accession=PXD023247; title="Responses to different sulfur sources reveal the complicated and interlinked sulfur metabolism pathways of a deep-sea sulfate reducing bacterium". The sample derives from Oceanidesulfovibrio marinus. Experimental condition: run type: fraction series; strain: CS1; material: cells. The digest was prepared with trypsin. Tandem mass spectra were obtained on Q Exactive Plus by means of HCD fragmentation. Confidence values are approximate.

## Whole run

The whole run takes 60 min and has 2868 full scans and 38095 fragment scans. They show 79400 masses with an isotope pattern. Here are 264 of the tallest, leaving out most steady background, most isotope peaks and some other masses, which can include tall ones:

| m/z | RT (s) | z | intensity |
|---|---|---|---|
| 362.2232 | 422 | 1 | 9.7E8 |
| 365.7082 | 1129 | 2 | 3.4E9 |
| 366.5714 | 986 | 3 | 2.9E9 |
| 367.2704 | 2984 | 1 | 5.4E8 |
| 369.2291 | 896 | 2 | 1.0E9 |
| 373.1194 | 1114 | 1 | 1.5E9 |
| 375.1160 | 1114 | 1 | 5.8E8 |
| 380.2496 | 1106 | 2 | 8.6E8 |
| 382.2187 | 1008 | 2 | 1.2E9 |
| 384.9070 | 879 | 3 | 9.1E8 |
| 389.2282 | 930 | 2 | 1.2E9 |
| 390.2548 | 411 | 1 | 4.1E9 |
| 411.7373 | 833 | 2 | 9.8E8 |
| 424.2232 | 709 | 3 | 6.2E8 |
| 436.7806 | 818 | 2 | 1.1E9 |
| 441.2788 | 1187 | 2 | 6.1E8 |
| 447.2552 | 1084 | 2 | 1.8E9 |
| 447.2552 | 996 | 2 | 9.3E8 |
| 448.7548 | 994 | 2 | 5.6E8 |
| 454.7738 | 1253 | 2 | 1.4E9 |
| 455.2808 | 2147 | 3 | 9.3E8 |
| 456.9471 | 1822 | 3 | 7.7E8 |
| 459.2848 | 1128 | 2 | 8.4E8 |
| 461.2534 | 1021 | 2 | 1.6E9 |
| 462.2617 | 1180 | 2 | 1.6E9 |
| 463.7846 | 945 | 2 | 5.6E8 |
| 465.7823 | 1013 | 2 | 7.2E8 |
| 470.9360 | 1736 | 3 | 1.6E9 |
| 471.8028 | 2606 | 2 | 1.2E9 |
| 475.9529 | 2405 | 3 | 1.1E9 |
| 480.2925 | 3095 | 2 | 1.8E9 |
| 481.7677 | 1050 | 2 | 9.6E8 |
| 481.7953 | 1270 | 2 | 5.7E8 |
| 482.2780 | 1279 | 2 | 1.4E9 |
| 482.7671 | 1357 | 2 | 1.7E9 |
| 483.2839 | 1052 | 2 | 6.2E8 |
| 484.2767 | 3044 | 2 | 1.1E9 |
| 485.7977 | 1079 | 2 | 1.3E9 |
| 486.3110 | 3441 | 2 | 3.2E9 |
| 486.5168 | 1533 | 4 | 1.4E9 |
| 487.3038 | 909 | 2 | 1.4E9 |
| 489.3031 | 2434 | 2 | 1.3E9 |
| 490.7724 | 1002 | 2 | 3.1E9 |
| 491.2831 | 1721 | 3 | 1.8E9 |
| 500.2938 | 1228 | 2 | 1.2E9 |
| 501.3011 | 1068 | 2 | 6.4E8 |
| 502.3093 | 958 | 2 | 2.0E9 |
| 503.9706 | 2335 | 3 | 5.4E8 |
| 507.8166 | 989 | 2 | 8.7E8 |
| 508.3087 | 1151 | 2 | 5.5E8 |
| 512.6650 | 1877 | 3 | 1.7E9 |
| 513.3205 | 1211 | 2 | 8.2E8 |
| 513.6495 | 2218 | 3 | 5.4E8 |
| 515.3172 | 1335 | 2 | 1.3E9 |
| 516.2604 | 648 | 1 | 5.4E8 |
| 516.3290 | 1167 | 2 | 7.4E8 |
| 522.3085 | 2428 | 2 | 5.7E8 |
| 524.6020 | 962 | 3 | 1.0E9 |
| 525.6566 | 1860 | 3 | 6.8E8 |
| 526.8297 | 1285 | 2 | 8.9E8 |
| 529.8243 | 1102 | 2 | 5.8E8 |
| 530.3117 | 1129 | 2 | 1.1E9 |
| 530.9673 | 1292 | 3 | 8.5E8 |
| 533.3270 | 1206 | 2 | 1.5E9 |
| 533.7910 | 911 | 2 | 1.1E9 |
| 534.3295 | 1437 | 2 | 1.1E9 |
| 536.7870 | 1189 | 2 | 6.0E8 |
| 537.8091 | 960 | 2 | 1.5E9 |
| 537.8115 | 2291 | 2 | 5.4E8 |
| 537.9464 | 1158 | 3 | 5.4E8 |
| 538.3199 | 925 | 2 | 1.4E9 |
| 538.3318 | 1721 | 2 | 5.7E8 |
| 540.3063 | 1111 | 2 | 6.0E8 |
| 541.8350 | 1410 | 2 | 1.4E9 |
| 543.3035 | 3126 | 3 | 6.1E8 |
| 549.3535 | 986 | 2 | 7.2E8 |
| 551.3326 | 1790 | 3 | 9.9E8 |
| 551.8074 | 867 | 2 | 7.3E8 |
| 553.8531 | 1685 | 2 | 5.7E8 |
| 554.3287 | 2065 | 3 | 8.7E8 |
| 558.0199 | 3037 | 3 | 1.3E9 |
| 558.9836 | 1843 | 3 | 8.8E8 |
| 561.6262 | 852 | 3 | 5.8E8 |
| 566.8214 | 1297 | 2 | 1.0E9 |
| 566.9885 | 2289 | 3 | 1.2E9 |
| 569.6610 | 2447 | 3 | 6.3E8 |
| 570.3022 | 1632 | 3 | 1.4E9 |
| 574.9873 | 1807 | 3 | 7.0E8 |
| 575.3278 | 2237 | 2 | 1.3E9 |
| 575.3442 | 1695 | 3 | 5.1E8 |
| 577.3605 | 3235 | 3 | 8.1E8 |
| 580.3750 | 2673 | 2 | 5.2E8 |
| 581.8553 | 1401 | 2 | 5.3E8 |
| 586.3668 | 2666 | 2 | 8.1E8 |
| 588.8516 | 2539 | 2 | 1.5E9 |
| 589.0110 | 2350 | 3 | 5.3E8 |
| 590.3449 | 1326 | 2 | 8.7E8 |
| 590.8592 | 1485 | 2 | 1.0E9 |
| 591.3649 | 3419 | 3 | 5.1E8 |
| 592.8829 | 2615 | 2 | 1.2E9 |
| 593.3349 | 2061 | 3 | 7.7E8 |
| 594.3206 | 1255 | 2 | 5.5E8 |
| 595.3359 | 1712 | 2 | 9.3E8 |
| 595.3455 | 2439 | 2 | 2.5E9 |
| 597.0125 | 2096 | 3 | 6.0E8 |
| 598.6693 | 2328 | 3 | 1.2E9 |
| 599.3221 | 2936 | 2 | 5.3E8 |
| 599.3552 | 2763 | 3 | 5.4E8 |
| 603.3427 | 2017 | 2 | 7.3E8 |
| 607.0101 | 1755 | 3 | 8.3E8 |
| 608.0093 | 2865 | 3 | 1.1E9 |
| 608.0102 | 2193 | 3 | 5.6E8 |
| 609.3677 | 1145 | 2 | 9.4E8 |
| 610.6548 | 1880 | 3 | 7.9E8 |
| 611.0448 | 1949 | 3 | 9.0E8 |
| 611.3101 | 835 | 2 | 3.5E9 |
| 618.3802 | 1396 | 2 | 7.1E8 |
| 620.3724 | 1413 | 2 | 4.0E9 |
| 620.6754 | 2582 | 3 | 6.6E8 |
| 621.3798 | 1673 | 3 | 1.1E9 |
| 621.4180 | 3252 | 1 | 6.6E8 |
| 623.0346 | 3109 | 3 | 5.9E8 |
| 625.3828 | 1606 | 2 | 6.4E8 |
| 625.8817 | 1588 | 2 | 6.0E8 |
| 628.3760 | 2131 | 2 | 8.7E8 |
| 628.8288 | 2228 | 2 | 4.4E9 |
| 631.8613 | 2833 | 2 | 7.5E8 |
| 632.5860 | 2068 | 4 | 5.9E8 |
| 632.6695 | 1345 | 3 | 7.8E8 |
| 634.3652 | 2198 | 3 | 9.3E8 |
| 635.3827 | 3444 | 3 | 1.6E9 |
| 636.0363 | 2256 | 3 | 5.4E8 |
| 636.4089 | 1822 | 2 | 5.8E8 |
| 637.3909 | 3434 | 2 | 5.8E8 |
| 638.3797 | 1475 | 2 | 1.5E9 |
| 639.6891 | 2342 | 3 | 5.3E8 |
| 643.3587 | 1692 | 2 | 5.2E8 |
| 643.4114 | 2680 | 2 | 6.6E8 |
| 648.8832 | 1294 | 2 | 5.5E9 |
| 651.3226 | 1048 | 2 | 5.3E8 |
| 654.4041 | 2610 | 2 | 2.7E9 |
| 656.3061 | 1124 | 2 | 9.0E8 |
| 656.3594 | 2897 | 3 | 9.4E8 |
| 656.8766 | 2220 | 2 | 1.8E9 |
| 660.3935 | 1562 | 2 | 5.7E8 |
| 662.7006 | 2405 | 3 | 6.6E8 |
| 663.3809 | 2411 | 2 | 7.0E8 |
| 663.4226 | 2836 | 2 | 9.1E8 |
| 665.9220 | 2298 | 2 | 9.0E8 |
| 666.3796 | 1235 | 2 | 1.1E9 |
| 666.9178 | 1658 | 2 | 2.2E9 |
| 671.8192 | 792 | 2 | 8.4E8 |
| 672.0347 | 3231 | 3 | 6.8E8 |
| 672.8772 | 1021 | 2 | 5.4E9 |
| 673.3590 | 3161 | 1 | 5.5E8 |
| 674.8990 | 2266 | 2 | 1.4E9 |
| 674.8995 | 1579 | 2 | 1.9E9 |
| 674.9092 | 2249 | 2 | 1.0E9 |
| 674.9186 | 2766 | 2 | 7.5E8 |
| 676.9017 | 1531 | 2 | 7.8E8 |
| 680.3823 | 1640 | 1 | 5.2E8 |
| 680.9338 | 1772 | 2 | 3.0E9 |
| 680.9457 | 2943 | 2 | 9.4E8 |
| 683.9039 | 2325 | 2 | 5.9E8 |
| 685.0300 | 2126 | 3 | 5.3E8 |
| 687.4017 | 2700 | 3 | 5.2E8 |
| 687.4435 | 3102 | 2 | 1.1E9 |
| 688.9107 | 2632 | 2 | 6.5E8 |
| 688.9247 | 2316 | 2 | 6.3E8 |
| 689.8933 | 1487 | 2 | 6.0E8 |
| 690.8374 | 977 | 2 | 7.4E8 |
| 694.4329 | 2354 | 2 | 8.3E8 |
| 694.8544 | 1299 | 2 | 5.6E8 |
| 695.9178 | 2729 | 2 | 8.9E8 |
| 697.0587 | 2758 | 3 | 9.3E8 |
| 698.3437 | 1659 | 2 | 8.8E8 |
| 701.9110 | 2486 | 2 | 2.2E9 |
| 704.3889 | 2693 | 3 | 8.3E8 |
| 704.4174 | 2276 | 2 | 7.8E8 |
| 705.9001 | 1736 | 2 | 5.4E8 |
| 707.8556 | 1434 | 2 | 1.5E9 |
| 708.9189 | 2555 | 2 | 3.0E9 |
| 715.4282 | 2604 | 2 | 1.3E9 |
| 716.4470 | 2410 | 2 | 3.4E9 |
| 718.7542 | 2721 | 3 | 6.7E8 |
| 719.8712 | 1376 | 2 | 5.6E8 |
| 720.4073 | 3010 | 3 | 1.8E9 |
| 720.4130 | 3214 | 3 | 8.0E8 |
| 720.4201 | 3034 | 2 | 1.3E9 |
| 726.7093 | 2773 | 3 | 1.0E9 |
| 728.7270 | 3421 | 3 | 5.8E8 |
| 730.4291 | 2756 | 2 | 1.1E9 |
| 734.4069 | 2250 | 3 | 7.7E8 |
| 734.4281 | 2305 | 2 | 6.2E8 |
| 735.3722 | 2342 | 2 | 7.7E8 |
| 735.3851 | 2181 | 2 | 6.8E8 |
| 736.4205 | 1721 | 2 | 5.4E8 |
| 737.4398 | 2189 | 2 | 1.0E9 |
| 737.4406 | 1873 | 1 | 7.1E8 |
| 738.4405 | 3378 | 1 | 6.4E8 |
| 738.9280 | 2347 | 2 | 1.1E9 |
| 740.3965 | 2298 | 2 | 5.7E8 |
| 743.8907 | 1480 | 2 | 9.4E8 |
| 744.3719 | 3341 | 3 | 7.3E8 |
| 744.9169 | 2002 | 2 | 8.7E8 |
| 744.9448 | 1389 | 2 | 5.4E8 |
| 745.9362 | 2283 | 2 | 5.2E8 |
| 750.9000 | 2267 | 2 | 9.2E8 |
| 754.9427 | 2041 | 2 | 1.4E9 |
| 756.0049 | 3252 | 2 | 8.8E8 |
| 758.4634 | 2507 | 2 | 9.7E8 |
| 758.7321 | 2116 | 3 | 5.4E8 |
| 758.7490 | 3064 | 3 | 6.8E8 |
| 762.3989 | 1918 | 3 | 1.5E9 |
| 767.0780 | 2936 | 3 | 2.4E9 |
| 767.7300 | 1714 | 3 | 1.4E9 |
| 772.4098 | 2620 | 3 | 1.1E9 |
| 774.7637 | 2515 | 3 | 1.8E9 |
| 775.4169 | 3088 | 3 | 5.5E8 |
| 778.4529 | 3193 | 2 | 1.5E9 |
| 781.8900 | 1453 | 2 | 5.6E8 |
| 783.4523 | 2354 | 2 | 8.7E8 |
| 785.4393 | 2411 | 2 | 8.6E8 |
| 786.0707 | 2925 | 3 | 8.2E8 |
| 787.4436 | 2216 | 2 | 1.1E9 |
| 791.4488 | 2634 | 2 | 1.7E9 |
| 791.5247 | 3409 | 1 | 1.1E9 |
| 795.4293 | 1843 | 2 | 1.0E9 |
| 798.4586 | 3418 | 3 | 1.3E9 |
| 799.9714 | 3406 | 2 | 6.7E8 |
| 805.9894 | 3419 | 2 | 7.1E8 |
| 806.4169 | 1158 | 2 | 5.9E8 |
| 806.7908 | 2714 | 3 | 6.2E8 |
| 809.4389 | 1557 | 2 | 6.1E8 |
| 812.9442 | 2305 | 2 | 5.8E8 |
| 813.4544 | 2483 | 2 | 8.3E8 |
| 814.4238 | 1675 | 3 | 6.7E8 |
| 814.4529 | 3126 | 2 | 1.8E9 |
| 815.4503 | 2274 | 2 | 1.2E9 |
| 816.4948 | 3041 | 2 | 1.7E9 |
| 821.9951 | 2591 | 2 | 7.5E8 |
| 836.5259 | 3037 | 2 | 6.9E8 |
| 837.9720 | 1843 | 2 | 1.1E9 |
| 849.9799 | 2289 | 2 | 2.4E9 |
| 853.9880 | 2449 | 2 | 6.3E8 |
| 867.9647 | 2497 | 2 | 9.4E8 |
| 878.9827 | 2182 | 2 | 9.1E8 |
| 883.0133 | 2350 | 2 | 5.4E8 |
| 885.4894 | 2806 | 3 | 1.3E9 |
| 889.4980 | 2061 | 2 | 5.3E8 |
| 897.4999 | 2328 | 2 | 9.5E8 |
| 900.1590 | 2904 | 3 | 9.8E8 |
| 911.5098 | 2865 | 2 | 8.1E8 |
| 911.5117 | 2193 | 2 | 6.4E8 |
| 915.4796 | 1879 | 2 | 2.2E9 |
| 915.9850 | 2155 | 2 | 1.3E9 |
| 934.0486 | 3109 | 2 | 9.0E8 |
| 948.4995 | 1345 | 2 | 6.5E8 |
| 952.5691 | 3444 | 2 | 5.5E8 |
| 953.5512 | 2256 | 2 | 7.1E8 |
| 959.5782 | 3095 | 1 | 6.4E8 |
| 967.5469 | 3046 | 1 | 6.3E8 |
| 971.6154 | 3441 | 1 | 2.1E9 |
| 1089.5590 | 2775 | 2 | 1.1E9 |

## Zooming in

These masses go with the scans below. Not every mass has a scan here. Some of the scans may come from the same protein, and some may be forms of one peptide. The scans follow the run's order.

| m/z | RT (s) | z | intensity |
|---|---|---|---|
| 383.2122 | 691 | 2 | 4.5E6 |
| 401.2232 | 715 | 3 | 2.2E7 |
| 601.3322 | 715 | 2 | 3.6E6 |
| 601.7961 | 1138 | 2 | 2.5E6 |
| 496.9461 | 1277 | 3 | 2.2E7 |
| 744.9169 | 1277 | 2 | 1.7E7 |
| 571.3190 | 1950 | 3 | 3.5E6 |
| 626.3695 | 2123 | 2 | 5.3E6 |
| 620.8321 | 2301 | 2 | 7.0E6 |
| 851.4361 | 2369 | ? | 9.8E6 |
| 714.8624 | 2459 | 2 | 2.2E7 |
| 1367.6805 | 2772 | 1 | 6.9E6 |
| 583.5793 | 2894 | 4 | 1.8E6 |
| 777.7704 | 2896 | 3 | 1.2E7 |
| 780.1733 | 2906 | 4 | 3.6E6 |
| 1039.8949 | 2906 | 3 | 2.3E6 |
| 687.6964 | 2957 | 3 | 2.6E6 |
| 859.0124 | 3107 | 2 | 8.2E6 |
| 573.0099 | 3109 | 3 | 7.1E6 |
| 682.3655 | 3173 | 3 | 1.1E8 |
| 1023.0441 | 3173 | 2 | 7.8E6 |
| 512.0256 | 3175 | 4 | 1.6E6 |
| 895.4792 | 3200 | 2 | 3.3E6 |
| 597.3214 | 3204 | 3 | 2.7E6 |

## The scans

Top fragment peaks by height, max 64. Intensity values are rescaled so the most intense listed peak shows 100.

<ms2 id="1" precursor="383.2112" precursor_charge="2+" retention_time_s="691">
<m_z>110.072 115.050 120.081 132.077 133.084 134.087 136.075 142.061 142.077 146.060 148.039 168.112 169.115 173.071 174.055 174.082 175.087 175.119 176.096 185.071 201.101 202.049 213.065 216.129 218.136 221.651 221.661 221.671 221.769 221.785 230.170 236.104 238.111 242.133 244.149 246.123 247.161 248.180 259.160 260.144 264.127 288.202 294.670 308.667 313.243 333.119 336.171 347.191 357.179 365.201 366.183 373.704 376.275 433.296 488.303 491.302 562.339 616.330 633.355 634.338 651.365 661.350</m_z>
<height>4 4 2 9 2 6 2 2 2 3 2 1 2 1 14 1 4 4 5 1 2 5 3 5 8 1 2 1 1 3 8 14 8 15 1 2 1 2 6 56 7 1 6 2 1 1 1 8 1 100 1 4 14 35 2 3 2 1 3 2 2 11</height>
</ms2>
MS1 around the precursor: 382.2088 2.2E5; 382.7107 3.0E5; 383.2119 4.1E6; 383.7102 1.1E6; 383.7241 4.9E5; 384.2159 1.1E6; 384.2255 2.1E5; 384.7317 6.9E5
Best candidate: no reliable match

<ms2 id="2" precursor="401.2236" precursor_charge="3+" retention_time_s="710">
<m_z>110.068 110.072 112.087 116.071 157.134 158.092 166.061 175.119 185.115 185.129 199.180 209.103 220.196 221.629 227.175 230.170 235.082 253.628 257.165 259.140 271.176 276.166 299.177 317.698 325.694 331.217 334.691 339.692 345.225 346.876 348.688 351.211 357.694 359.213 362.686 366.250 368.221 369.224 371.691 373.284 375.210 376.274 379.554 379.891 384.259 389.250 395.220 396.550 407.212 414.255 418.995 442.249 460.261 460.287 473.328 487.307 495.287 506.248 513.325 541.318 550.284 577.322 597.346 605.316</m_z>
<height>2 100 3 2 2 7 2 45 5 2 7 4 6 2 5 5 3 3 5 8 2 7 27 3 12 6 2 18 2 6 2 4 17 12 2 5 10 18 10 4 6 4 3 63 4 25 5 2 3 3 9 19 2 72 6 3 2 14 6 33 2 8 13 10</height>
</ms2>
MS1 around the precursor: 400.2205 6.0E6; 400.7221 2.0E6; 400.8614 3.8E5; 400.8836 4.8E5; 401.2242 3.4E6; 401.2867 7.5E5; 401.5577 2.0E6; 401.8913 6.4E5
Best candidate: (+229.16)-EM(+15.99)VHALTR
Match confidence: high, 99%
From: Aminotransferase (DQK91_00465, A0A6P1ZKY0)
Matched peaks:
ion	m/z
imm(H)	110.072
imm(R-NH3)	112.087
internal AL-CO	157.134
y1-NH3	158.092
y1	175.119
internal AL	185.129
internal HA	209.103
cleaved tag	230.170
y2-NH3	259.140
y2	276.166
y5²⁺	299.177
a1	331.217
b1	359.213
b4-H2O²⁺	362.686
b4²⁺	371.691
precursor-CH4SO³⁺	379.891
y3	389.250
precursor-H2O³⁺	395.220
b5²⁺	407.212
b2-CH4SO	442.249
y4	460.287
b2	506.248
b3-CH4SO	541.318
a3	577.322
y5	597.346
b3	605.316

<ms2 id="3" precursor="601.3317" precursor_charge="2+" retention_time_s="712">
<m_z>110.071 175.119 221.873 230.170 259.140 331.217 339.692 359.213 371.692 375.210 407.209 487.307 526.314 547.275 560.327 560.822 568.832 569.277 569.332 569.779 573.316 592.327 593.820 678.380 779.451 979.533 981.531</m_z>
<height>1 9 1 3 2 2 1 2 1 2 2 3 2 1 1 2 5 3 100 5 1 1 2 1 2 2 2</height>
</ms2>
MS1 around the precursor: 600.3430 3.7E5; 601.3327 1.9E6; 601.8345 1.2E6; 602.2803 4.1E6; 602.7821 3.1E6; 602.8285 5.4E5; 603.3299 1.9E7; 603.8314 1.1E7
Same neutral mass as scan 2, at another charge and at about the same time. Shared peaks include that scan's b1, b4²⁺, b5²⁺ and y1.
Best candidate: (+229.16)-EM(+15.99)VHALTR
Match confidence: fairly high, 90%
From: Aminotransferase (DQK91_00465, A0A6P1ZKY0)
Matched peaks:
ion	m/z
imm(H)	110.071
y1	175.119
cleaved tag	230.170
y2-NH3	259.140
a1	331.217
b1	359.213
b4²⁺	371.692
b5²⁺	407.209
precursor-CH4SO²⁺	569.332
precursor-H2O²⁺	592.327
b4-CH4SO	678.380
y7-CH4SO	779.451

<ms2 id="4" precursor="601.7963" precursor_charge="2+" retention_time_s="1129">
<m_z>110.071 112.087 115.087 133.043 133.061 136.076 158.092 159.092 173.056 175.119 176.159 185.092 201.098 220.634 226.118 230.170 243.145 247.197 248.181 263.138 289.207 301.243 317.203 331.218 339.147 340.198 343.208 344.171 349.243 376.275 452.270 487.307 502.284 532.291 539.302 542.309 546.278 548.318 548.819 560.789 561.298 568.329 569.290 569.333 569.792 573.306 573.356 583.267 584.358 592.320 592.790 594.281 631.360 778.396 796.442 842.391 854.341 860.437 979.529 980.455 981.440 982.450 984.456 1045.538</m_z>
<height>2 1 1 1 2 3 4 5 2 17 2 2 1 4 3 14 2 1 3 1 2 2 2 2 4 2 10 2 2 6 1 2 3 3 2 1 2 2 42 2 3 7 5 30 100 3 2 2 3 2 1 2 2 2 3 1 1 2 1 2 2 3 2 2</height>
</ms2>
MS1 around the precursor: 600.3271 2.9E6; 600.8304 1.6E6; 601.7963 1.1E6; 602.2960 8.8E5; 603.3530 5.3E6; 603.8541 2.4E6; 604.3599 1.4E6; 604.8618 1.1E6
Best candidate: (+229.16)-SYSM(+15.99)AGWR
Match confidence: fairly high, 90%
From: Aminotransferase (DQK91_00465, A0A6P1ZKY0)
Matched peaks:
ion	m/z
imm(R-NH3)	112.087
imm(Y)	136.076
y1-NH3	158.092
imm(W)	159.092
y1	175.119
cleaved tag	230.170
a1	289.207
b1	317.203
y2-NH3	344.171
a2	452.270
a3	539.302
precursor-CH4SO²⁺	569.792
precursor-H2O²⁺	592.790
b6-CH4SO	778.396
b6	842.391

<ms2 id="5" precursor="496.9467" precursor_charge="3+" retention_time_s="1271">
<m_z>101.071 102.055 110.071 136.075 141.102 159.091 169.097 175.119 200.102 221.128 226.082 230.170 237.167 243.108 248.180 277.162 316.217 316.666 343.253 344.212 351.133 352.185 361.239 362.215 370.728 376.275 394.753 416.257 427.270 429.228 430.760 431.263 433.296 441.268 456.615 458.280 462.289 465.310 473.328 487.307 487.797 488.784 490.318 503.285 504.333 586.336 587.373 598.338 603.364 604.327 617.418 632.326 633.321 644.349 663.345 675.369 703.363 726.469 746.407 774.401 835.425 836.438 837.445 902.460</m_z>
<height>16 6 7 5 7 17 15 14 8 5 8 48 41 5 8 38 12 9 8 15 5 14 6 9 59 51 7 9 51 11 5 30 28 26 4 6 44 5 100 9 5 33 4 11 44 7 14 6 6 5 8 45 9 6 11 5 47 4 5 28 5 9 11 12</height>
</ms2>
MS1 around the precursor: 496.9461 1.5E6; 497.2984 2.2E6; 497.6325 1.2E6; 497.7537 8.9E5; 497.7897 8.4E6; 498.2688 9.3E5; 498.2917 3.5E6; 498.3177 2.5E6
Best candidate: (+229.16)-LC(+57.02)EAAQNPK(+229.16)
Match confidence: high, 99%
From: Aminotransferase (DQK91_00465, A0A6P1ZKY0)
Matched peaks:
ion	m/z
imm(Q)	101.071
imm(E)	102.055
cleaved tag	230.170
y2²⁺	237.167
b1	343.253
y1	376.275
y2	473.328
b2	503.285
y3	587.373
a3	604.327
b3	632.326
a4	675.369
b4	703.363
a5	746.407
b5	774.401
b6	902.460

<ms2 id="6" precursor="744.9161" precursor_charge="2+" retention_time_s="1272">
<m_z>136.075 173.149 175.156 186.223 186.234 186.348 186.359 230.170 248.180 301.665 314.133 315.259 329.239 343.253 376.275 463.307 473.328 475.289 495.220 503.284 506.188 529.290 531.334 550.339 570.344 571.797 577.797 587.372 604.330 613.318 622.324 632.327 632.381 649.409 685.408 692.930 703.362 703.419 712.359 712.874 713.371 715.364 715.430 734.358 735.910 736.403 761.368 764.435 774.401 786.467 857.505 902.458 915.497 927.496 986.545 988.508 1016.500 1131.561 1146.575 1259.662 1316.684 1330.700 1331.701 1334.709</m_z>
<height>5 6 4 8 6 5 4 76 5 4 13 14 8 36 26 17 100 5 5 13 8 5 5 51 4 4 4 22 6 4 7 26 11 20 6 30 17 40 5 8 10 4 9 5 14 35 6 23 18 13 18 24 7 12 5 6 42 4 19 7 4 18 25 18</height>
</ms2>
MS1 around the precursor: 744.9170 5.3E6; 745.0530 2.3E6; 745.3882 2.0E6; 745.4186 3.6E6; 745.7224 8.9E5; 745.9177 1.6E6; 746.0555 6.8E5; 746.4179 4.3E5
The same neutral mass as scan 5, at another charge and at about the same time. The peaks in common include that scan's b2, b3, b4, b5, b6, y1, y2 and y3.
Best candidate: (+229.16)-LC(+57.02)EAAQNPK(+229.16)
Match confidence: high, 99%
From: Aminotransferase (DQK91_00465, A0A6P1ZKY0)
Matched peaks:
ion	m/z
cleaved tag	230.170
a1	315.259
b1	343.253
y1	376.275
y2	473.328
a2	475.289
b2	503.284
y3-NH3	570.344
y3	587.372
a3	604.330
b3	632.327
b4	703.362
y4	715.430
precursor-H2O²⁺	735.910
precursor-NH3²⁺	736.403
b5	774.401
y5	786.467
y6	857.505
b6	902.458
y7	986.545
a7	988.508
b7	1016.500
y8	1146.575

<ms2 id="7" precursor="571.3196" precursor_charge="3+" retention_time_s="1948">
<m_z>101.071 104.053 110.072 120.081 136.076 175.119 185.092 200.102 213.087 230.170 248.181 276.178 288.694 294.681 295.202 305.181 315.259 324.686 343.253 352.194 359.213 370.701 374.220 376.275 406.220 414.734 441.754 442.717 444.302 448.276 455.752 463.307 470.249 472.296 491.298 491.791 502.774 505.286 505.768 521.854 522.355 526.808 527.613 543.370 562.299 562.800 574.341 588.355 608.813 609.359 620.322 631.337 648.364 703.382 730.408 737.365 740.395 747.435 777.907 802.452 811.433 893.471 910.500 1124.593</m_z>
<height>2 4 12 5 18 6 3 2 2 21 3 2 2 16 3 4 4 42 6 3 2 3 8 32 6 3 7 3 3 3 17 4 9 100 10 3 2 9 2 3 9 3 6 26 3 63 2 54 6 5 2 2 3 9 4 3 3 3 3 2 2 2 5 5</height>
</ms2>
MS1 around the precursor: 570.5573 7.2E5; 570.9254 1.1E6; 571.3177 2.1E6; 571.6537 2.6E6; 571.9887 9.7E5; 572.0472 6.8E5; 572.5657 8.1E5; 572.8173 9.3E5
Best candidate: (+229.16)-RFDVYVDPDK(+229.16)
Match confidence: high, 99%
From: Aminotransferase (DQK91_00465, A0A6P1ZKY0)
Matched peaks:
ion	m/z
imm(F)	120.081
imm(Y)	136.076
internal DP-CO	185.092
internal DP	213.087
cleaved tag	230.170
y3²⁺	294.681
b3²⁺	324.686
y4²⁺	352.194
b4²⁺	374.220
y1	376.275
b5²⁺	455.752
y2	491.298
b6²⁺	505.286
b7²⁺	562.800
y3	588.355
b3-NH3	631.337
b3	648.364
y4	703.382
b4-NH3	730.408
b4	747.435
y5	802.452
b5-NH3	893.471
b5	910.500
b7	1124.593

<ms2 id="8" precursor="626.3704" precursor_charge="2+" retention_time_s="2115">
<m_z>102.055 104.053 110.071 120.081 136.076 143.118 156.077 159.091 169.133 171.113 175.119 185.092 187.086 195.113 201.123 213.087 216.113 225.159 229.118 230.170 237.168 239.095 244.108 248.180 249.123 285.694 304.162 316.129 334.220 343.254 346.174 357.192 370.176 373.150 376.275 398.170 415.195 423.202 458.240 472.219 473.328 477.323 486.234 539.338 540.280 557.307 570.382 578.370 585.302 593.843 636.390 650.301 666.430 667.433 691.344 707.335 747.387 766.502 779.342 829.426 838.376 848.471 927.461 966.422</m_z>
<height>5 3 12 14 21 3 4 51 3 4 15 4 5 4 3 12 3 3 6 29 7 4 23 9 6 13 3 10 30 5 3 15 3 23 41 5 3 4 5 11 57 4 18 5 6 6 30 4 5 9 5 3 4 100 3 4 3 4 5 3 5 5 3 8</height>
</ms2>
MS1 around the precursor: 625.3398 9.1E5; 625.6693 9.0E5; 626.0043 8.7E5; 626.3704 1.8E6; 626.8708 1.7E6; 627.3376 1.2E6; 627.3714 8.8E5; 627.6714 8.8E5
Best candidate: IGWEVPPPK(+229.16)
Match confidence: high, 99%
From: Aminotransferase (DQK91_00465, A0A6P1ZKY0)
Matched peaks:
ion	m/z
imm(E)	102.055
a2	143.118
imm(W)	159.091
b2	171.113
internal PP	195.113
internal EV-CO	201.123
internal GW-CO	216.113
internal EV	229.118
cleaved tag	230.170
internal GW	244.108
internal WE	316.129
y4²⁺	334.220
b3	357.192
internal GWE	373.150
y1	376.275
internal WEV	415.195
a4	458.240
internal GWEV	472.219
y2	473.328
b4	486.234
a5	557.307
y3	570.382
b5	585.302
y4	667.433
y5	766.502

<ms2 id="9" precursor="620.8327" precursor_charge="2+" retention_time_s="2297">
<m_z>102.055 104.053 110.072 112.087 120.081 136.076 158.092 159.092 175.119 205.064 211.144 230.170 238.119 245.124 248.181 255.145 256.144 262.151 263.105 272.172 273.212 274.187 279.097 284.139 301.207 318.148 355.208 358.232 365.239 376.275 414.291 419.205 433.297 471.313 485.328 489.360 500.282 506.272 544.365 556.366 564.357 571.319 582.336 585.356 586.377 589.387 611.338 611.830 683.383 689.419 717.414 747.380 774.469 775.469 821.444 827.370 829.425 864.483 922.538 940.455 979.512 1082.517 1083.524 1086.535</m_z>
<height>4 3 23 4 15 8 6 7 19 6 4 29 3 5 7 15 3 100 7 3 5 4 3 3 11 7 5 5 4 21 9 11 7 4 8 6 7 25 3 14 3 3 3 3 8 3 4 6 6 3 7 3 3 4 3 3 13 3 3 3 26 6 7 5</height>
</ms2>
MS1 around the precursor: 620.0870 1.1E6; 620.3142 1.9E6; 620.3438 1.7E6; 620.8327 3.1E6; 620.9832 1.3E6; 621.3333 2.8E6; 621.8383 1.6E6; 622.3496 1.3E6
Best candidate: (+229.16)-ALATMFDSR
Match confidence: high, 99%
From: ParA family protein (DQK91_12880, A0A6P1ZEX7)
Matched peaks:
ion	m/z
imm(M)	104.053
imm(R-NH3)	112.087
imm(F)	120.081
y1-NH3	158.092
y1	175.119
cleaved tag	230.170
y2-NH3	245.124
y2	262.151
a1	273.212
b1	301.207
b2	414.291
b3	485.328
b4	586.377
precursor-H2O²⁺	611.830
a5	689.419
b5	717.414
y7	827.370
b6	864.483
y8	940.455
b7	979.512

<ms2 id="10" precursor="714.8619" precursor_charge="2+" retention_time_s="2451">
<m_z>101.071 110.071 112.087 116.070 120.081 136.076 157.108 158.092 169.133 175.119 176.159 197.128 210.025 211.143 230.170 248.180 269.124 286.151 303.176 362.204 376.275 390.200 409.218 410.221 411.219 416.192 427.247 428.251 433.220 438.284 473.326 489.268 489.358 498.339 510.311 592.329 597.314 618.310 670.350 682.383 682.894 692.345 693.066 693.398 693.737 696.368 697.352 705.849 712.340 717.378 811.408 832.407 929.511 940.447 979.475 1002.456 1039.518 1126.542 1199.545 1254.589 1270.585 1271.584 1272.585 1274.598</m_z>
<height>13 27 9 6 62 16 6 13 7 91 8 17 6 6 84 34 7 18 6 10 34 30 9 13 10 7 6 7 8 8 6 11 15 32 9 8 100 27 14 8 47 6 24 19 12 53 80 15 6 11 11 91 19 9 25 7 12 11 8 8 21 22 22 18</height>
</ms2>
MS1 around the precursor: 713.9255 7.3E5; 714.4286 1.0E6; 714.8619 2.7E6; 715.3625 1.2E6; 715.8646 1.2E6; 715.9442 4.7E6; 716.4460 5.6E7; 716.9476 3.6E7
Best candidate: (+229.16)-C(+57.02)VEVDFFQR
Match confidence: high, 99%
From: Aminotransferase (DQK91_00465, A0A6P1ZKY0)
Matched peaks:
ion	m/z
imm(Q)	101.071
imm(R-NH3)	112.087
imm(F)	120.081
y1-H2O	157.108
y1-NH3	158.092
y1	175.119
cleaved tag	230.170
y2-NH3	286.151
y2	303.176
a1	362.204
b1	390.200
y3-NH3	433.220
b2	489.268
y4	597.314
b3	618.310
precursor-H2O²⁺	705.849
y5	712.340
b4	717.378
y6	811.408
b5	832.407
y7	940.447
b6	979.475
y8	1039.518
b7	1126.542
b8	1254.589

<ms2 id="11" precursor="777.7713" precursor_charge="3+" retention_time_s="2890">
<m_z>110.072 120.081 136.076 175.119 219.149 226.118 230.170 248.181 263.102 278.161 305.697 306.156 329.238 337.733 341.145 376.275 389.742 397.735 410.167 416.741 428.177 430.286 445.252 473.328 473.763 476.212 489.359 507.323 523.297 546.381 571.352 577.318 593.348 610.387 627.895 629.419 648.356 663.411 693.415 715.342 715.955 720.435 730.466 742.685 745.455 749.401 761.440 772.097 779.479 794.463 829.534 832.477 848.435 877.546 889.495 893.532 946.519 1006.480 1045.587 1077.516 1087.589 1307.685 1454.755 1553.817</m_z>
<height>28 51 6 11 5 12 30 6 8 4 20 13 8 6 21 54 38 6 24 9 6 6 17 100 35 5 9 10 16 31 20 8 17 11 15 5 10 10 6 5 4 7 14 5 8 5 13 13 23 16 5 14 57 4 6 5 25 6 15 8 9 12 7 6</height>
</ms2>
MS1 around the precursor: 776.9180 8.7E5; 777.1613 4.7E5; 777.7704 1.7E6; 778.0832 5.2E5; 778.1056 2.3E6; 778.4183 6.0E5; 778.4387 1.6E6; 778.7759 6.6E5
Best candidate: (+229.16)-VTYPAAGGVFDFVPAHPK(+229.16)
Match confidence: high, 99%
From: ParA family protein (DQK91_12880, A0A6P1ZEX7)
Matched peaks:
ion	m/z
imm(H)	110.072
imm(F)	120.081
imm(Y)	136.076
cleaved tag	230.170
internal FD	263.102
y3²⁺	305.697
internal PAH	306.156
b1	329.238
y1	376.275
y5²⁺	389.742
b2	430.286
y2	473.328
b3	593.348
y3	610.387
y4-H2O	663.411
b5	761.440
precursor-NH3³⁺	772.097
b6	832.477
y6	877.546
b7	889.495
b8	946.519
b9	1045.587
b11	1307.685
b12	1454.755
b13	1553.817

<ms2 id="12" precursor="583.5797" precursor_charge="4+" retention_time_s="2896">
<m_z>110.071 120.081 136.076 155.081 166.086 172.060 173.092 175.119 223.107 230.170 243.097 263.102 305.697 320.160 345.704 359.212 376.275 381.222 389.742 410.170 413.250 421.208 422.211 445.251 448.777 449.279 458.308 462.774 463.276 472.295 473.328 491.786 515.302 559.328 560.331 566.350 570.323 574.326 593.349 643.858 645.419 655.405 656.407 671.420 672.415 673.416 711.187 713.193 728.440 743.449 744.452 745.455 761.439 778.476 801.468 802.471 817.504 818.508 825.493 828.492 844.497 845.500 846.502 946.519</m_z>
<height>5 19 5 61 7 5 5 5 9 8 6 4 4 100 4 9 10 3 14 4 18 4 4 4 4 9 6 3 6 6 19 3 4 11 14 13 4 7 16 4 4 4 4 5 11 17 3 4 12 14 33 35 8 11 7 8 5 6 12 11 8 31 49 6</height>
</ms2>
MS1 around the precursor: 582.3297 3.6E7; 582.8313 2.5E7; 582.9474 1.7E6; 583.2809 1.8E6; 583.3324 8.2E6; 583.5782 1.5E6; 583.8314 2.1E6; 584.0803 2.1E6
The same neutral mass as scan 11, in a different charge state and at about the same time. Shared peaks include that scan's b3, b5, b8, y1, y2, y3²⁺ and y5²⁺.
Best candidate: (+229.16)-VTYPAAGGVFDFVPAHPK(+229.16)
Match confidence: high, 99%
From: ParA family protein (DQK91_12880, A0A6P1ZEX7)
Matched peaks:
ion	m/z
imm(H)	110.071
imm(F)	120.081
imm(Y)	136.076
cleaved tag	230.170
y3²⁺	305.697
y1	376.275
y5²⁺	389.742
y2	473.328
y8²⁺	570.323
b3	593.349
y9²⁺	643.858
b5	761.439
y5	778.476
b8	946.519

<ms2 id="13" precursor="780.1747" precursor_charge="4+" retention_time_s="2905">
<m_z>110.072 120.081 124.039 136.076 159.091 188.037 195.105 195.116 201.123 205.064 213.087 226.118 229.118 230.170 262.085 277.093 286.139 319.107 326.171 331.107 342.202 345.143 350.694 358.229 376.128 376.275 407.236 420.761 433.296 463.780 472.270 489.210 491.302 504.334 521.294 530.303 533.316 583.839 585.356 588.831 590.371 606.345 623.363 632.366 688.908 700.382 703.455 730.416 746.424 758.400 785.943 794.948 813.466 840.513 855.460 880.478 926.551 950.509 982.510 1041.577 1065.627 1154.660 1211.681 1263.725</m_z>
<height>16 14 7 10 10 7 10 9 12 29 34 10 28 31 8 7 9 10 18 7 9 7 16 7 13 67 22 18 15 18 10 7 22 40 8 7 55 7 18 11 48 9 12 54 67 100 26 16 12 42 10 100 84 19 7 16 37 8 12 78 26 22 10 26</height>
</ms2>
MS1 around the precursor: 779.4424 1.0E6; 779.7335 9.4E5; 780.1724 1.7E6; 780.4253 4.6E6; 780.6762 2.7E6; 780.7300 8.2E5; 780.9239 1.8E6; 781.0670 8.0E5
Best candidate: (+229.16)-QNIDIIDLGM(+15.99)GNPDLPTPQHIVDK(+229.16)
Match confidence: high, 99%
From: Aminotransferase (DQK91_00465, A0A6P1ZKY0)
Matched peaks:
ion	m/z
imm(H)	110.072
internal ID-CO	201.123
internal GM(+15.99)	205.064
internal PD	213.087
internal PQ	226.118
internal ID	229.118
cleaved tag	230.170
internal GM(+15.99)G	262.085
internal DLG	286.139
internal M(+15.99)GN	319.107
internal PDL	326.171
internal IDI	342.202
b1	358.229
internal GM(+15.99)GN	376.128
y1	376.275
y5²⁺	420.761
b2	472.270
y2	491.302
y12³⁺	530.303
y7²⁺	533.316
y8²⁺	583.839
b3	585.356
y3	590.371
y9-H2O²⁺	623.363
y9²⁺	632.366
y10²⁺	688.908
b4	700.382
y4	703.455
y11²⁺	746.424
y12-H2O²⁺	785.943
y12²⁺	794.948
b5	813.466
y5	840.513
y14²⁺	880.478
b6	926.551
y16-CH4SO²⁺	950.509
y16²⁺	982.510
b7	1041.577
y7	1065.627
b8	1154.660
b9	1211.681
y9	1263.725

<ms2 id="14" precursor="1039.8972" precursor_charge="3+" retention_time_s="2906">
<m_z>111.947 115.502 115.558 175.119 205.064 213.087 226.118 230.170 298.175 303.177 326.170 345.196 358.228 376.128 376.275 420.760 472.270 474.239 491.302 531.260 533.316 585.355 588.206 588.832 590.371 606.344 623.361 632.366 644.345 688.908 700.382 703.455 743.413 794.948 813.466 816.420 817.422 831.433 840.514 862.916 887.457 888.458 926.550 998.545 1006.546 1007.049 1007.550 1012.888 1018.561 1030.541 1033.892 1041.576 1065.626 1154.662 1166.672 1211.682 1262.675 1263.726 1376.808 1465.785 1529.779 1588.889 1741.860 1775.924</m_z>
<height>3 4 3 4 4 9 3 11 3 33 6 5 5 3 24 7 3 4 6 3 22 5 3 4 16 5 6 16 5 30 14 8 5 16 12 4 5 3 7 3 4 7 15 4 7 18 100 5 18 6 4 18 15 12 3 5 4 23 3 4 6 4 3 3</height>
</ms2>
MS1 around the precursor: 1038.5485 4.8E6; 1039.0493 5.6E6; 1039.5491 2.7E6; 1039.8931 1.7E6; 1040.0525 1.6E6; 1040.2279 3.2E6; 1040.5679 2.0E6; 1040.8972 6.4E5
Same neutral mass as scan 13, in a different charge state and at about the same time. Recurring here: scan 13's y5, y5²⁺, y7, y7²⁺, y9, y9²⁺, y10²⁺ and y12²⁺.
Best candidate: (+229.16)-QNIDIIDLGM(+15.99)GNPDLPTPQHIVDK(+229.16)
Match confidence: high, 99%
From: Aminotransferase (DQK91_00465, A0A6P1ZKY0)
Matched peaks:
ion	m/z
internal GM(+15.99)	205.064
internal PD	213.087
internal PQ	226.118
cleaved tag	230.170
internal PDL	326.170
b1	358.228
internal GM(+15.99)GN	376.128
y1	376.275
y5²⁺	420.760
b2	472.270
y2	491.302
y7²⁺	533.316
b3	585.355
y3	590.371
y9-H2O²⁺	623.361
y9²⁺	632.366
y10²⁺	688.908
b4	700.382
y4	703.455
y12²⁺	794.948
b5	813.466
y5	840.514
b6	926.550
precursor-CH4SO³⁺	1018.561
y17-NH3²⁺	1030.541
precursor-H2O³⁺	1033.892
b7	1041.576
y7	1065.626
b8	1154.662
y8	1166.672
b9	1211.682
y9	1263.726
y10	1376.808
b12-CH4SO	1465.785
b12	1529.779
y12	1588.889
b14	1741.860
Probably mixed in: (+229.16)-DEGIVSM(+15.99)LVAPLSTDQR/2 at m/z 1038.55, with y1 175.119, y2 303.177, b2 474.239, b3 531.260, b4 644.345, b5 743.413, y7 816.420, y8 887.457

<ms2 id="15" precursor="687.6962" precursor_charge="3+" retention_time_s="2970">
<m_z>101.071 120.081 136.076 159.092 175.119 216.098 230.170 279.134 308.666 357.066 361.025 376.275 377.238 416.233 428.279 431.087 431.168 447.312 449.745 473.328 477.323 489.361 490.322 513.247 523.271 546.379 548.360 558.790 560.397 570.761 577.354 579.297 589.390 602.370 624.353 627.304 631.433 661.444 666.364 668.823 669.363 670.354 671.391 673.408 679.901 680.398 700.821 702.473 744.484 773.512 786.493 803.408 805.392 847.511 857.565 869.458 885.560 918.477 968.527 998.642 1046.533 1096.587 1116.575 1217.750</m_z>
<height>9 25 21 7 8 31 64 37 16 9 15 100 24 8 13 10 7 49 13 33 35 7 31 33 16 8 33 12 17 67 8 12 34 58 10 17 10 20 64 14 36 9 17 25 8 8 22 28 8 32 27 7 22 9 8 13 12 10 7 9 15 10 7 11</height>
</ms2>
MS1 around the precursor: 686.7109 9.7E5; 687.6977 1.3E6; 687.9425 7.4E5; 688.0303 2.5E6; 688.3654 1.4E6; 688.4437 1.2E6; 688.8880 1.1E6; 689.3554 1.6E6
Best candidate: (+229.16)-DRDFFDDLM(+15.99)LATK(+229.16)
Match confidence: high, 99%
From: Aminotransferase (DQK91_00465, A0A6P1ZKY0)
Matched peaks:
ion	m/z
imm(F)	120.081
cleaved tag	230.170
b3²⁺	308.666
y1	376.275
y2	477.323
b6²⁺	513.247
y3	548.360
b7²⁺	570.761
b8²⁺	627.304
y4	661.444
precursor-CH4SO³⁺	666.364
b9²⁺	700.821
y5-CH4SO	744.484
y6-CH4SO	857.565

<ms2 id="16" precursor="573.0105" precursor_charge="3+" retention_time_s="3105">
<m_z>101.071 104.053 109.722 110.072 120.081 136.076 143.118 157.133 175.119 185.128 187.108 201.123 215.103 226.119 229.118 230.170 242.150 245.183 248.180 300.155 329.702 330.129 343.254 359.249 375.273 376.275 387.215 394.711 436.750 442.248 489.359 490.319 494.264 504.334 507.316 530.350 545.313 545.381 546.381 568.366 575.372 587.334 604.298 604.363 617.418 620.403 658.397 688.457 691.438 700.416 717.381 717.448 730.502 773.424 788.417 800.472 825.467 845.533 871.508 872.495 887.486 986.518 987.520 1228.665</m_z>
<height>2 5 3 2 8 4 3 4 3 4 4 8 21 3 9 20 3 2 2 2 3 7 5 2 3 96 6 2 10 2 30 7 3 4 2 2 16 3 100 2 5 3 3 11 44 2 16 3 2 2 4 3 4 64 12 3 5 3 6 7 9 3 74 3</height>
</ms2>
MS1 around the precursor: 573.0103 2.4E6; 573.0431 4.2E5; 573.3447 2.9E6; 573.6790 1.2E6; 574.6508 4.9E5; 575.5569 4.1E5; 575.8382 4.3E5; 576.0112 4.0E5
Best candidate: (+229.16)-LSDLDVDLAGIK(+229.16)
Match confidence: high, 99%
From: ParA family protein (DQK91_12880, A0A6P1ZEX7)
Matched peaks:
ion	m/z
internal LA-CO	157.133
internal LA	185.128
internal DV-CO	187.108
internal DL-CO	201.123
internal DV	215.103
internal DL	229.118
cleaved tag	230.170
internal LAG	242.150
y2²⁺	245.183
internal DLA	300.155
internal DVD	330.129
b1	343.254
y1-NH3	359.249
y1	376.275
y2	489.359
b3	545.313
y3	546.381
y4	617.418
b4	658.397
y5	730.502
b5	773.424
y6	845.533
b6	872.495
b7	987.520
b10	1228.665

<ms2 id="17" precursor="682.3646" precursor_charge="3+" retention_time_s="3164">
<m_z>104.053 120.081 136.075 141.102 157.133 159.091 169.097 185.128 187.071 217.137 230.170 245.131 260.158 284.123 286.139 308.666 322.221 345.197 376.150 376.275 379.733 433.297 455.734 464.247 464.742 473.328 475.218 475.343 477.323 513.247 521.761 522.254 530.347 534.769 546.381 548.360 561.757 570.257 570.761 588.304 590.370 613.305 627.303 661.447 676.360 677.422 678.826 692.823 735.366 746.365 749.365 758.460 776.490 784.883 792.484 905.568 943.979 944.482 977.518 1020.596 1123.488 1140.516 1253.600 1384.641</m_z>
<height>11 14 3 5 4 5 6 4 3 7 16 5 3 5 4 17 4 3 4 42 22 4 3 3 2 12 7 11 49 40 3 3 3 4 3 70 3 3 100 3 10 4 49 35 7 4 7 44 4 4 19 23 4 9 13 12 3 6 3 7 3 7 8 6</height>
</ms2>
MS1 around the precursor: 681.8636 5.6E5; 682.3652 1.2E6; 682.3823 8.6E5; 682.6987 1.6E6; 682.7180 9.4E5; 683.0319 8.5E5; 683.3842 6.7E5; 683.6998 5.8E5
Compared with scan 15, this peptide measures about 15.99 Da lighter. The peaks in common include scan 15's b3²⁺, b6²⁺, b7²⁺, b8²⁺, y1, y2, y3 and y4. Moved by the same mass, divided by the ion's charge: that scan's b9²⁺ to 692.823.
Best candidate: (+229.16)-DRDFFDDLMLATK(+229.16)
Match confidence: high, 99%
From: Aminotransferase (DQK91_00465, A0A6P1ZKY0)
Matched peaks:
ion	m/z
imm(M)	104.053
imm(F)	120.081
internal LA-CO	157.133
internal LA	185.128
internal LM-CO	217.137
cleaved tag	230.170
internal LM	245.131
b3²⁺	308.666
y4-H2O²⁺	322.221
b1	345.197
y1	376.275
b5²⁺	455.734
y2	477.323
b6²⁺	513.247
y3-H2O	530.347
y3	548.360
b7-H2O²⁺	561.757
b7²⁺	570.761
b8²⁺	627.303
y4	661.447
precursor-H2O³⁺	676.360
b9²⁺	692.823
b4-NH3	746.365
b10²⁺	749.365
b11²⁺	784.883
y5	792.484
y6	905.568
y7	1020.596
b7-NH3	1123.488
b7	1140.516
b8	1253.600
b9	1384.641

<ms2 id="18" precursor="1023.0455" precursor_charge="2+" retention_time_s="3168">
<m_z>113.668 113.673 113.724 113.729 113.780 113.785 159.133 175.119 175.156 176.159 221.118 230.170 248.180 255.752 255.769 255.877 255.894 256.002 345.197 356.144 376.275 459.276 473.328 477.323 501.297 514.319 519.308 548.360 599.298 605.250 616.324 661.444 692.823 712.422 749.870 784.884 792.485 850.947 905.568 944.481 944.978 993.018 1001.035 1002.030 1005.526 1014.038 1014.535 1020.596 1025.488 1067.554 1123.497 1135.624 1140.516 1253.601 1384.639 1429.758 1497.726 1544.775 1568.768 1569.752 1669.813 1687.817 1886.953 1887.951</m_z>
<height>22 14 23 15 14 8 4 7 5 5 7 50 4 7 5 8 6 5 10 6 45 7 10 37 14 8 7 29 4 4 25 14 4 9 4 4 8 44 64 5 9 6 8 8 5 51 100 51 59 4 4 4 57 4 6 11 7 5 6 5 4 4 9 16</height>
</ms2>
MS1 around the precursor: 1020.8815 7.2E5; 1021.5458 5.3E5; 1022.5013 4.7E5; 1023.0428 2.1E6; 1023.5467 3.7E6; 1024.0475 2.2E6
Same neutral mass as scan 17, in a different charge state and at about the same time. The peaks in common include scan 17's b11²⁺, y1, y2, y3, y4, y5, y6 and y7.
Best candidate: (+229.16)-DRDFFDDLMLATK(+229.16)
Match confidence: high, 99%
From: Aminotransferase (DQK91_00465, A0A6P1ZKY0)
Matched peaks:
ion	m/z
cleaved tag	230.170
b1	345.197
y1	376.275
y2	477.323
b2	501.297
y3	548.360
b3-NH3	599.298
b3	616.324
y4	661.444
b9²⁺	692.823
b11²⁺	784.884
y5	792.485
y12²⁺	850.947
y6	905.568
precursor-H2O²⁺	1014.038
precursor-NH3²⁺	1014.535
y7	1020.596
b6	1025.488
b7-NH3	1123.497
y8	1135.624
b7	1140.516
b8	1253.601
b9	1384.639
y10	1429.758
b10	1497.726
y11	1544.775
b11	1568.768
b12	1669.813

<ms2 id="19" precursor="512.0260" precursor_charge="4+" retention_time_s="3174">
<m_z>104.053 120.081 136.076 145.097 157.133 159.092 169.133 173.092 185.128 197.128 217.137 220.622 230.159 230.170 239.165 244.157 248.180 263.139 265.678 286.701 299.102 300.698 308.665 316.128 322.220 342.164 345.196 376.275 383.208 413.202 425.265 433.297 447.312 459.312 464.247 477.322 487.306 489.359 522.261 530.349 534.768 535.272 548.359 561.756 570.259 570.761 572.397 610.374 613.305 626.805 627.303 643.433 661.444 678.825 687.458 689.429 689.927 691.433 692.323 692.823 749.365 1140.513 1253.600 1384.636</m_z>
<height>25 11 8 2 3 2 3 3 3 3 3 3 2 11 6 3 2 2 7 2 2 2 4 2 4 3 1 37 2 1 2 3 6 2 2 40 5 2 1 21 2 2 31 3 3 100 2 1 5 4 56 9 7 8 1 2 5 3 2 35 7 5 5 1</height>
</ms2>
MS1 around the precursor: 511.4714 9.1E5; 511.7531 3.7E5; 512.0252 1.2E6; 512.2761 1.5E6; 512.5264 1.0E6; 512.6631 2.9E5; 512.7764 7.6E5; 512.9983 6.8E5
Same neutral mass as scan 18, in a different charge state and at about the same time. The peaks in common include scan 18's b7, b8, b9, b9²⁺, y1, y2, y3 and y4.
Best candidate: (+229.16)-DRDFFDDLMLATK(+229.16)
Match confidence: high, 99%
From: Aminotransferase (DQK91_00465, A0A6P1ZKY0)
Matched peaks:
ion	m/z
imm(M)	104.053
imm(F)	120.081
internal AT-CO	145.097
internal LA-CO	157.133
internal AT	173.092
internal LA	185.128
y2-H2O²⁺	230.159
cleaved tag	230.170
y2²⁺	239.165
y3-H2O²⁺	265.678
b3²⁺	308.665
y4-H2O²⁺	322.220
b1	345.196
y1	376.275
y2-H2O	459.312
y2	477.322
y3-H2O	530.349
y3	548.359
b7-H2O²⁺	561.756
b7²⁺	570.761
b8²⁺	627.303
y4-H2O	643.433
y4	661.444
b9²⁺	692.823
b10²⁺	749.365
b7	1140.513
b8	1253.600
b9	1384.636

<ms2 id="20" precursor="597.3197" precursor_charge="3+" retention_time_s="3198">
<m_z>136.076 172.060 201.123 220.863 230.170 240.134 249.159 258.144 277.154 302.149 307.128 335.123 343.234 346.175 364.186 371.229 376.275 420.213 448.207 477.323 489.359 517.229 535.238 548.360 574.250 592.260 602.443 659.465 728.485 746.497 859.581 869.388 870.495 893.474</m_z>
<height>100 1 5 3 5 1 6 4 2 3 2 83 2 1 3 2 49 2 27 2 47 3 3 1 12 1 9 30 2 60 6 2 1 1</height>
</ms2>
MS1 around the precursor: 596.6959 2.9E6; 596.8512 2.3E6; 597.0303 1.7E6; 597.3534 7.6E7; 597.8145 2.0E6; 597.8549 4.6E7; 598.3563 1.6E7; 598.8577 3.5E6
Compared with scan 15, the neutral mass is about 271.13 Da lighter. The peaks in common include scan 15's y1, y2 and y3.
Best candidate: (+229.16)-DFFDDLM(+15.99)LATK(+229.16)
Match confidence: fairly high, 90%
From: Aminotransferase (DQK91_00465, A0A6P1ZKY0)
Matched peaks:
ion	m/z
cleaved tag	230.170
y1	376.275
y2	477.323
y3	548.360
b5	869.388

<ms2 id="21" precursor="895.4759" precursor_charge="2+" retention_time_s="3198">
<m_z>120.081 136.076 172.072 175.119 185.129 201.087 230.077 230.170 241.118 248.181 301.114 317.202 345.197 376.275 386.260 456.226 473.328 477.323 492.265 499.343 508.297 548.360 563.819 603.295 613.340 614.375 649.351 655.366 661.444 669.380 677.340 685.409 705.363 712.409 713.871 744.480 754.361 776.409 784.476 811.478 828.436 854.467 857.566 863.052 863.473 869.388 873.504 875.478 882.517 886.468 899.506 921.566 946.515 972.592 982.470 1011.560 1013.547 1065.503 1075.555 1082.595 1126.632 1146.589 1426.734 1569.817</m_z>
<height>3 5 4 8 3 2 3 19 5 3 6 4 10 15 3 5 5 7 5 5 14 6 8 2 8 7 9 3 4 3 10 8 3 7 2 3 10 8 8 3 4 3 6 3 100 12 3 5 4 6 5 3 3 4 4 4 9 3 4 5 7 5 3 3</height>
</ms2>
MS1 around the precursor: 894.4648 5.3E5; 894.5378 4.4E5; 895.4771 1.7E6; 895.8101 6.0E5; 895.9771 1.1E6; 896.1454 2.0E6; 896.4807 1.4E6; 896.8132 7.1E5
The same neutral mass as scan 20, at another charge and at about the same time. Recurring here: that scan's b5, y1, y2 and y3.
Best candidate: (+229.16)-DFFDDLM(+15.99)LATK(+229.16)
Match confidence: high, 99%
From: Aminotransferase (DQK91_00465, A0A6P1ZKY0)
Matched peaks:
ion	m/z
imm(F)	120.081
cleaved tag	230.170
a1	317.202
b1	345.197
y1	376.275
y2	477.323
b2	492.265
y3	548.360
y4	661.444
y5-CH4SO	744.480
b4	754.361
y6-CH4SO	857.566
precursor-CH4SO²⁺	863.473
b5	869.388
precursor-H2O²⁺	886.468
y6	921.566
y7-CH4SO	972.592
b6	982.470
b7-CH4SO	1065.503

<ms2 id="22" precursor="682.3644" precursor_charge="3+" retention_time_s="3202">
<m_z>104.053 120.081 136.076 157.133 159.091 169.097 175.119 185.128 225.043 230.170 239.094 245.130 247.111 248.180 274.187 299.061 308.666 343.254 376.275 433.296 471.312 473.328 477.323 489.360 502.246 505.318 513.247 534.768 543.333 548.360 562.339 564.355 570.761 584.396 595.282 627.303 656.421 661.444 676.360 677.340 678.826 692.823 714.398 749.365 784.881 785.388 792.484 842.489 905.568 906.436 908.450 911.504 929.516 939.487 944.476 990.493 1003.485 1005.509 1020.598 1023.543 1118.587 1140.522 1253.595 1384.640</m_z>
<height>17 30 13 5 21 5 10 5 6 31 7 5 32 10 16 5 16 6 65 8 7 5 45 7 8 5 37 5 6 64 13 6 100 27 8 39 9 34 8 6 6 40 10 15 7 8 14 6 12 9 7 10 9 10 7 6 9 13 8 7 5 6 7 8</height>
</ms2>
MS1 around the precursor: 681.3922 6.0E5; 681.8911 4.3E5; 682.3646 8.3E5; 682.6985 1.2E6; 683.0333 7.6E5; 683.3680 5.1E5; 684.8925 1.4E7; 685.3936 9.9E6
Same precursor as scan 17. The peaks in common include that scan's b11²⁺, y1, y2, y3, y4, y5, y6 and y7.
Best candidate: (+229.16)-DRDFFDDLMLATK(+229.16)
Match confidence: high, 99%
From: Aminotransferase (DQK91_00465, A0A6P1ZKY0)
Matched peaks:
ion	m/z
imm(M)	104.053
imm(F)	120.081
internal LA-CO	157.133
internal LA	185.128
cleaved tag	230.170
internal LM	245.130
b3²⁺	308.666
y1	376.275
y2	477.323
b6²⁺	513.247
y3	548.360
b7²⁺	570.761
b8²⁺	627.303
y4	661.444
precursor-H2O³⁺	676.360
b9²⁺	692.823
b10²⁺	749.365
b11²⁺	784.881
b11²⁺ M+1	785.388
y5	792.484
y6	905.568
y7	1020.598
y8-NH3	1118.587
b7	1140.522
b8	1253.595
b9	1384.640

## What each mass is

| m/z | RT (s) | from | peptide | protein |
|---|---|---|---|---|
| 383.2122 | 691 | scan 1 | unassigned | - |
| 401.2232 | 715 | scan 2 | (+229.16)-EM(+15.99)VHALTR | Aminotransferase (A0A6P1ZKY0) |
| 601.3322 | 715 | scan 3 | (+229.16)-EM(+15.99)VHALTR | Aminotransferase (A0A6P1ZKY0) |
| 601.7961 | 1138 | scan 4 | (+229.16)-SYSM(+15.99)AGWR | Aminotransferase (A0A6P1ZKY0) |
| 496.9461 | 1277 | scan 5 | (+229.16)-LC(+57.02)EAAQNPK(+229.16) | Aminotransferase (A0A6P1ZKY0) |
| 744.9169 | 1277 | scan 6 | (+229.16)-LC(+57.02)EAAQNPK(+229.16) | Aminotransferase (A0A6P1ZKY0) |
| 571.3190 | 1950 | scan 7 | (+229.16)-RFDVYVDPDK(+229.16) | Aminotransferase (A0A6P1ZKY0) |
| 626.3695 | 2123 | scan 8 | IGWEVPPPK(+229.16) | Aminotransferase (A0A6P1ZKY0) |
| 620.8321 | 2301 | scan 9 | (+229.16)-ALATMFDSR | ParA family protein (A0A6P1ZEX7) |
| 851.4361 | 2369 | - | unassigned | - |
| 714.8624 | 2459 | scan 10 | (+229.16)-C(+57.02)VEVDFFQR | Aminotransferase (A0A6P1ZKY0) |
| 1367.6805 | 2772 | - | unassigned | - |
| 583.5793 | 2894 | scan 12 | (+229.16)-VTYPAAGGVFDFVPAHPK(+229.16) | ParA family protein (A0A6P1ZEX7) |
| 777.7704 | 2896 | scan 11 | (+229.16)-VTYPAAGGVFDFVPAHPK(+229.16) | ParA family protein (A0A6P1ZEX7) |
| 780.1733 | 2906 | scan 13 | (+229.16)-QNIDIIDLGM(+15.99)GNPDLPTPQHIVDK(+229.16) | Aminotransferase (A0A6P1ZKY0) |
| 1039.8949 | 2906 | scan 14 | (+229.16)-QNIDIIDLGM(+15.99)GNPDLPTPQHIVDK(+229.16) | Aminotransferase (A0A6P1ZKY0) |
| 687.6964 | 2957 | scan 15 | (+229.16)-DRDFFDDLM(+15.99)LATK(+229.16) | Aminotransferase (A0A6P1ZKY0) |
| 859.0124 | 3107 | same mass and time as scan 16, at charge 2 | (+229.16)-LSDLDVDLAGIK(+229.16) | ParA family protein (A0A6P1ZEX7) |
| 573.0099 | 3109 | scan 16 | (+229.16)-LSDLDVDLAGIK(+229.16) | ParA family protein (A0A6P1ZEX7) |
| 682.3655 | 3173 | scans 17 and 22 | (+229.16)-DRDFFDDLMLATK(+229.16) | Aminotransferase (A0A6P1ZKY0) |
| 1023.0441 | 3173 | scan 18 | (+229.16)-DRDFFDDLMLATK(+229.16) | Aminotransferase (A0A6P1ZKY0) |
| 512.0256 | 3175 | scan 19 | (+229.16)-DRDFFDDLMLATK(+229.16) | Aminotransferase (A0A6P1ZKY0) |
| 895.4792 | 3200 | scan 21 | (+229.16)-DFFDDLM(+15.99)LATK(+229.16) | Aminotransferase (A0A6P1ZKY0) |
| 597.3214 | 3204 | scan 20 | (+229.16)-DFFDDLM(+15.99)LATK(+229.16) | Aminotransferase (A0A6P1ZKY0) |

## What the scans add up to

- Scans 2, 3, 4, 5, 6, 7, 8, 10, 13, 14, 15, 17, 18, 19, 20, 21 and 22: 9 peptides of Aminotransferase (DQK91_00465, A0A6P1ZKY0). These scans cover residues 30-62, 86-95, 150-162, 183-191, 241-248, 257-264 and 313-321 of its 398 residues.
- Scans 9, 11, 12 and 16: 3 peptides of ParA family protein (DQK91_12880, A0A6P1ZEX7). These scans cover residues 80-109 and 187-195 of its 258 residues.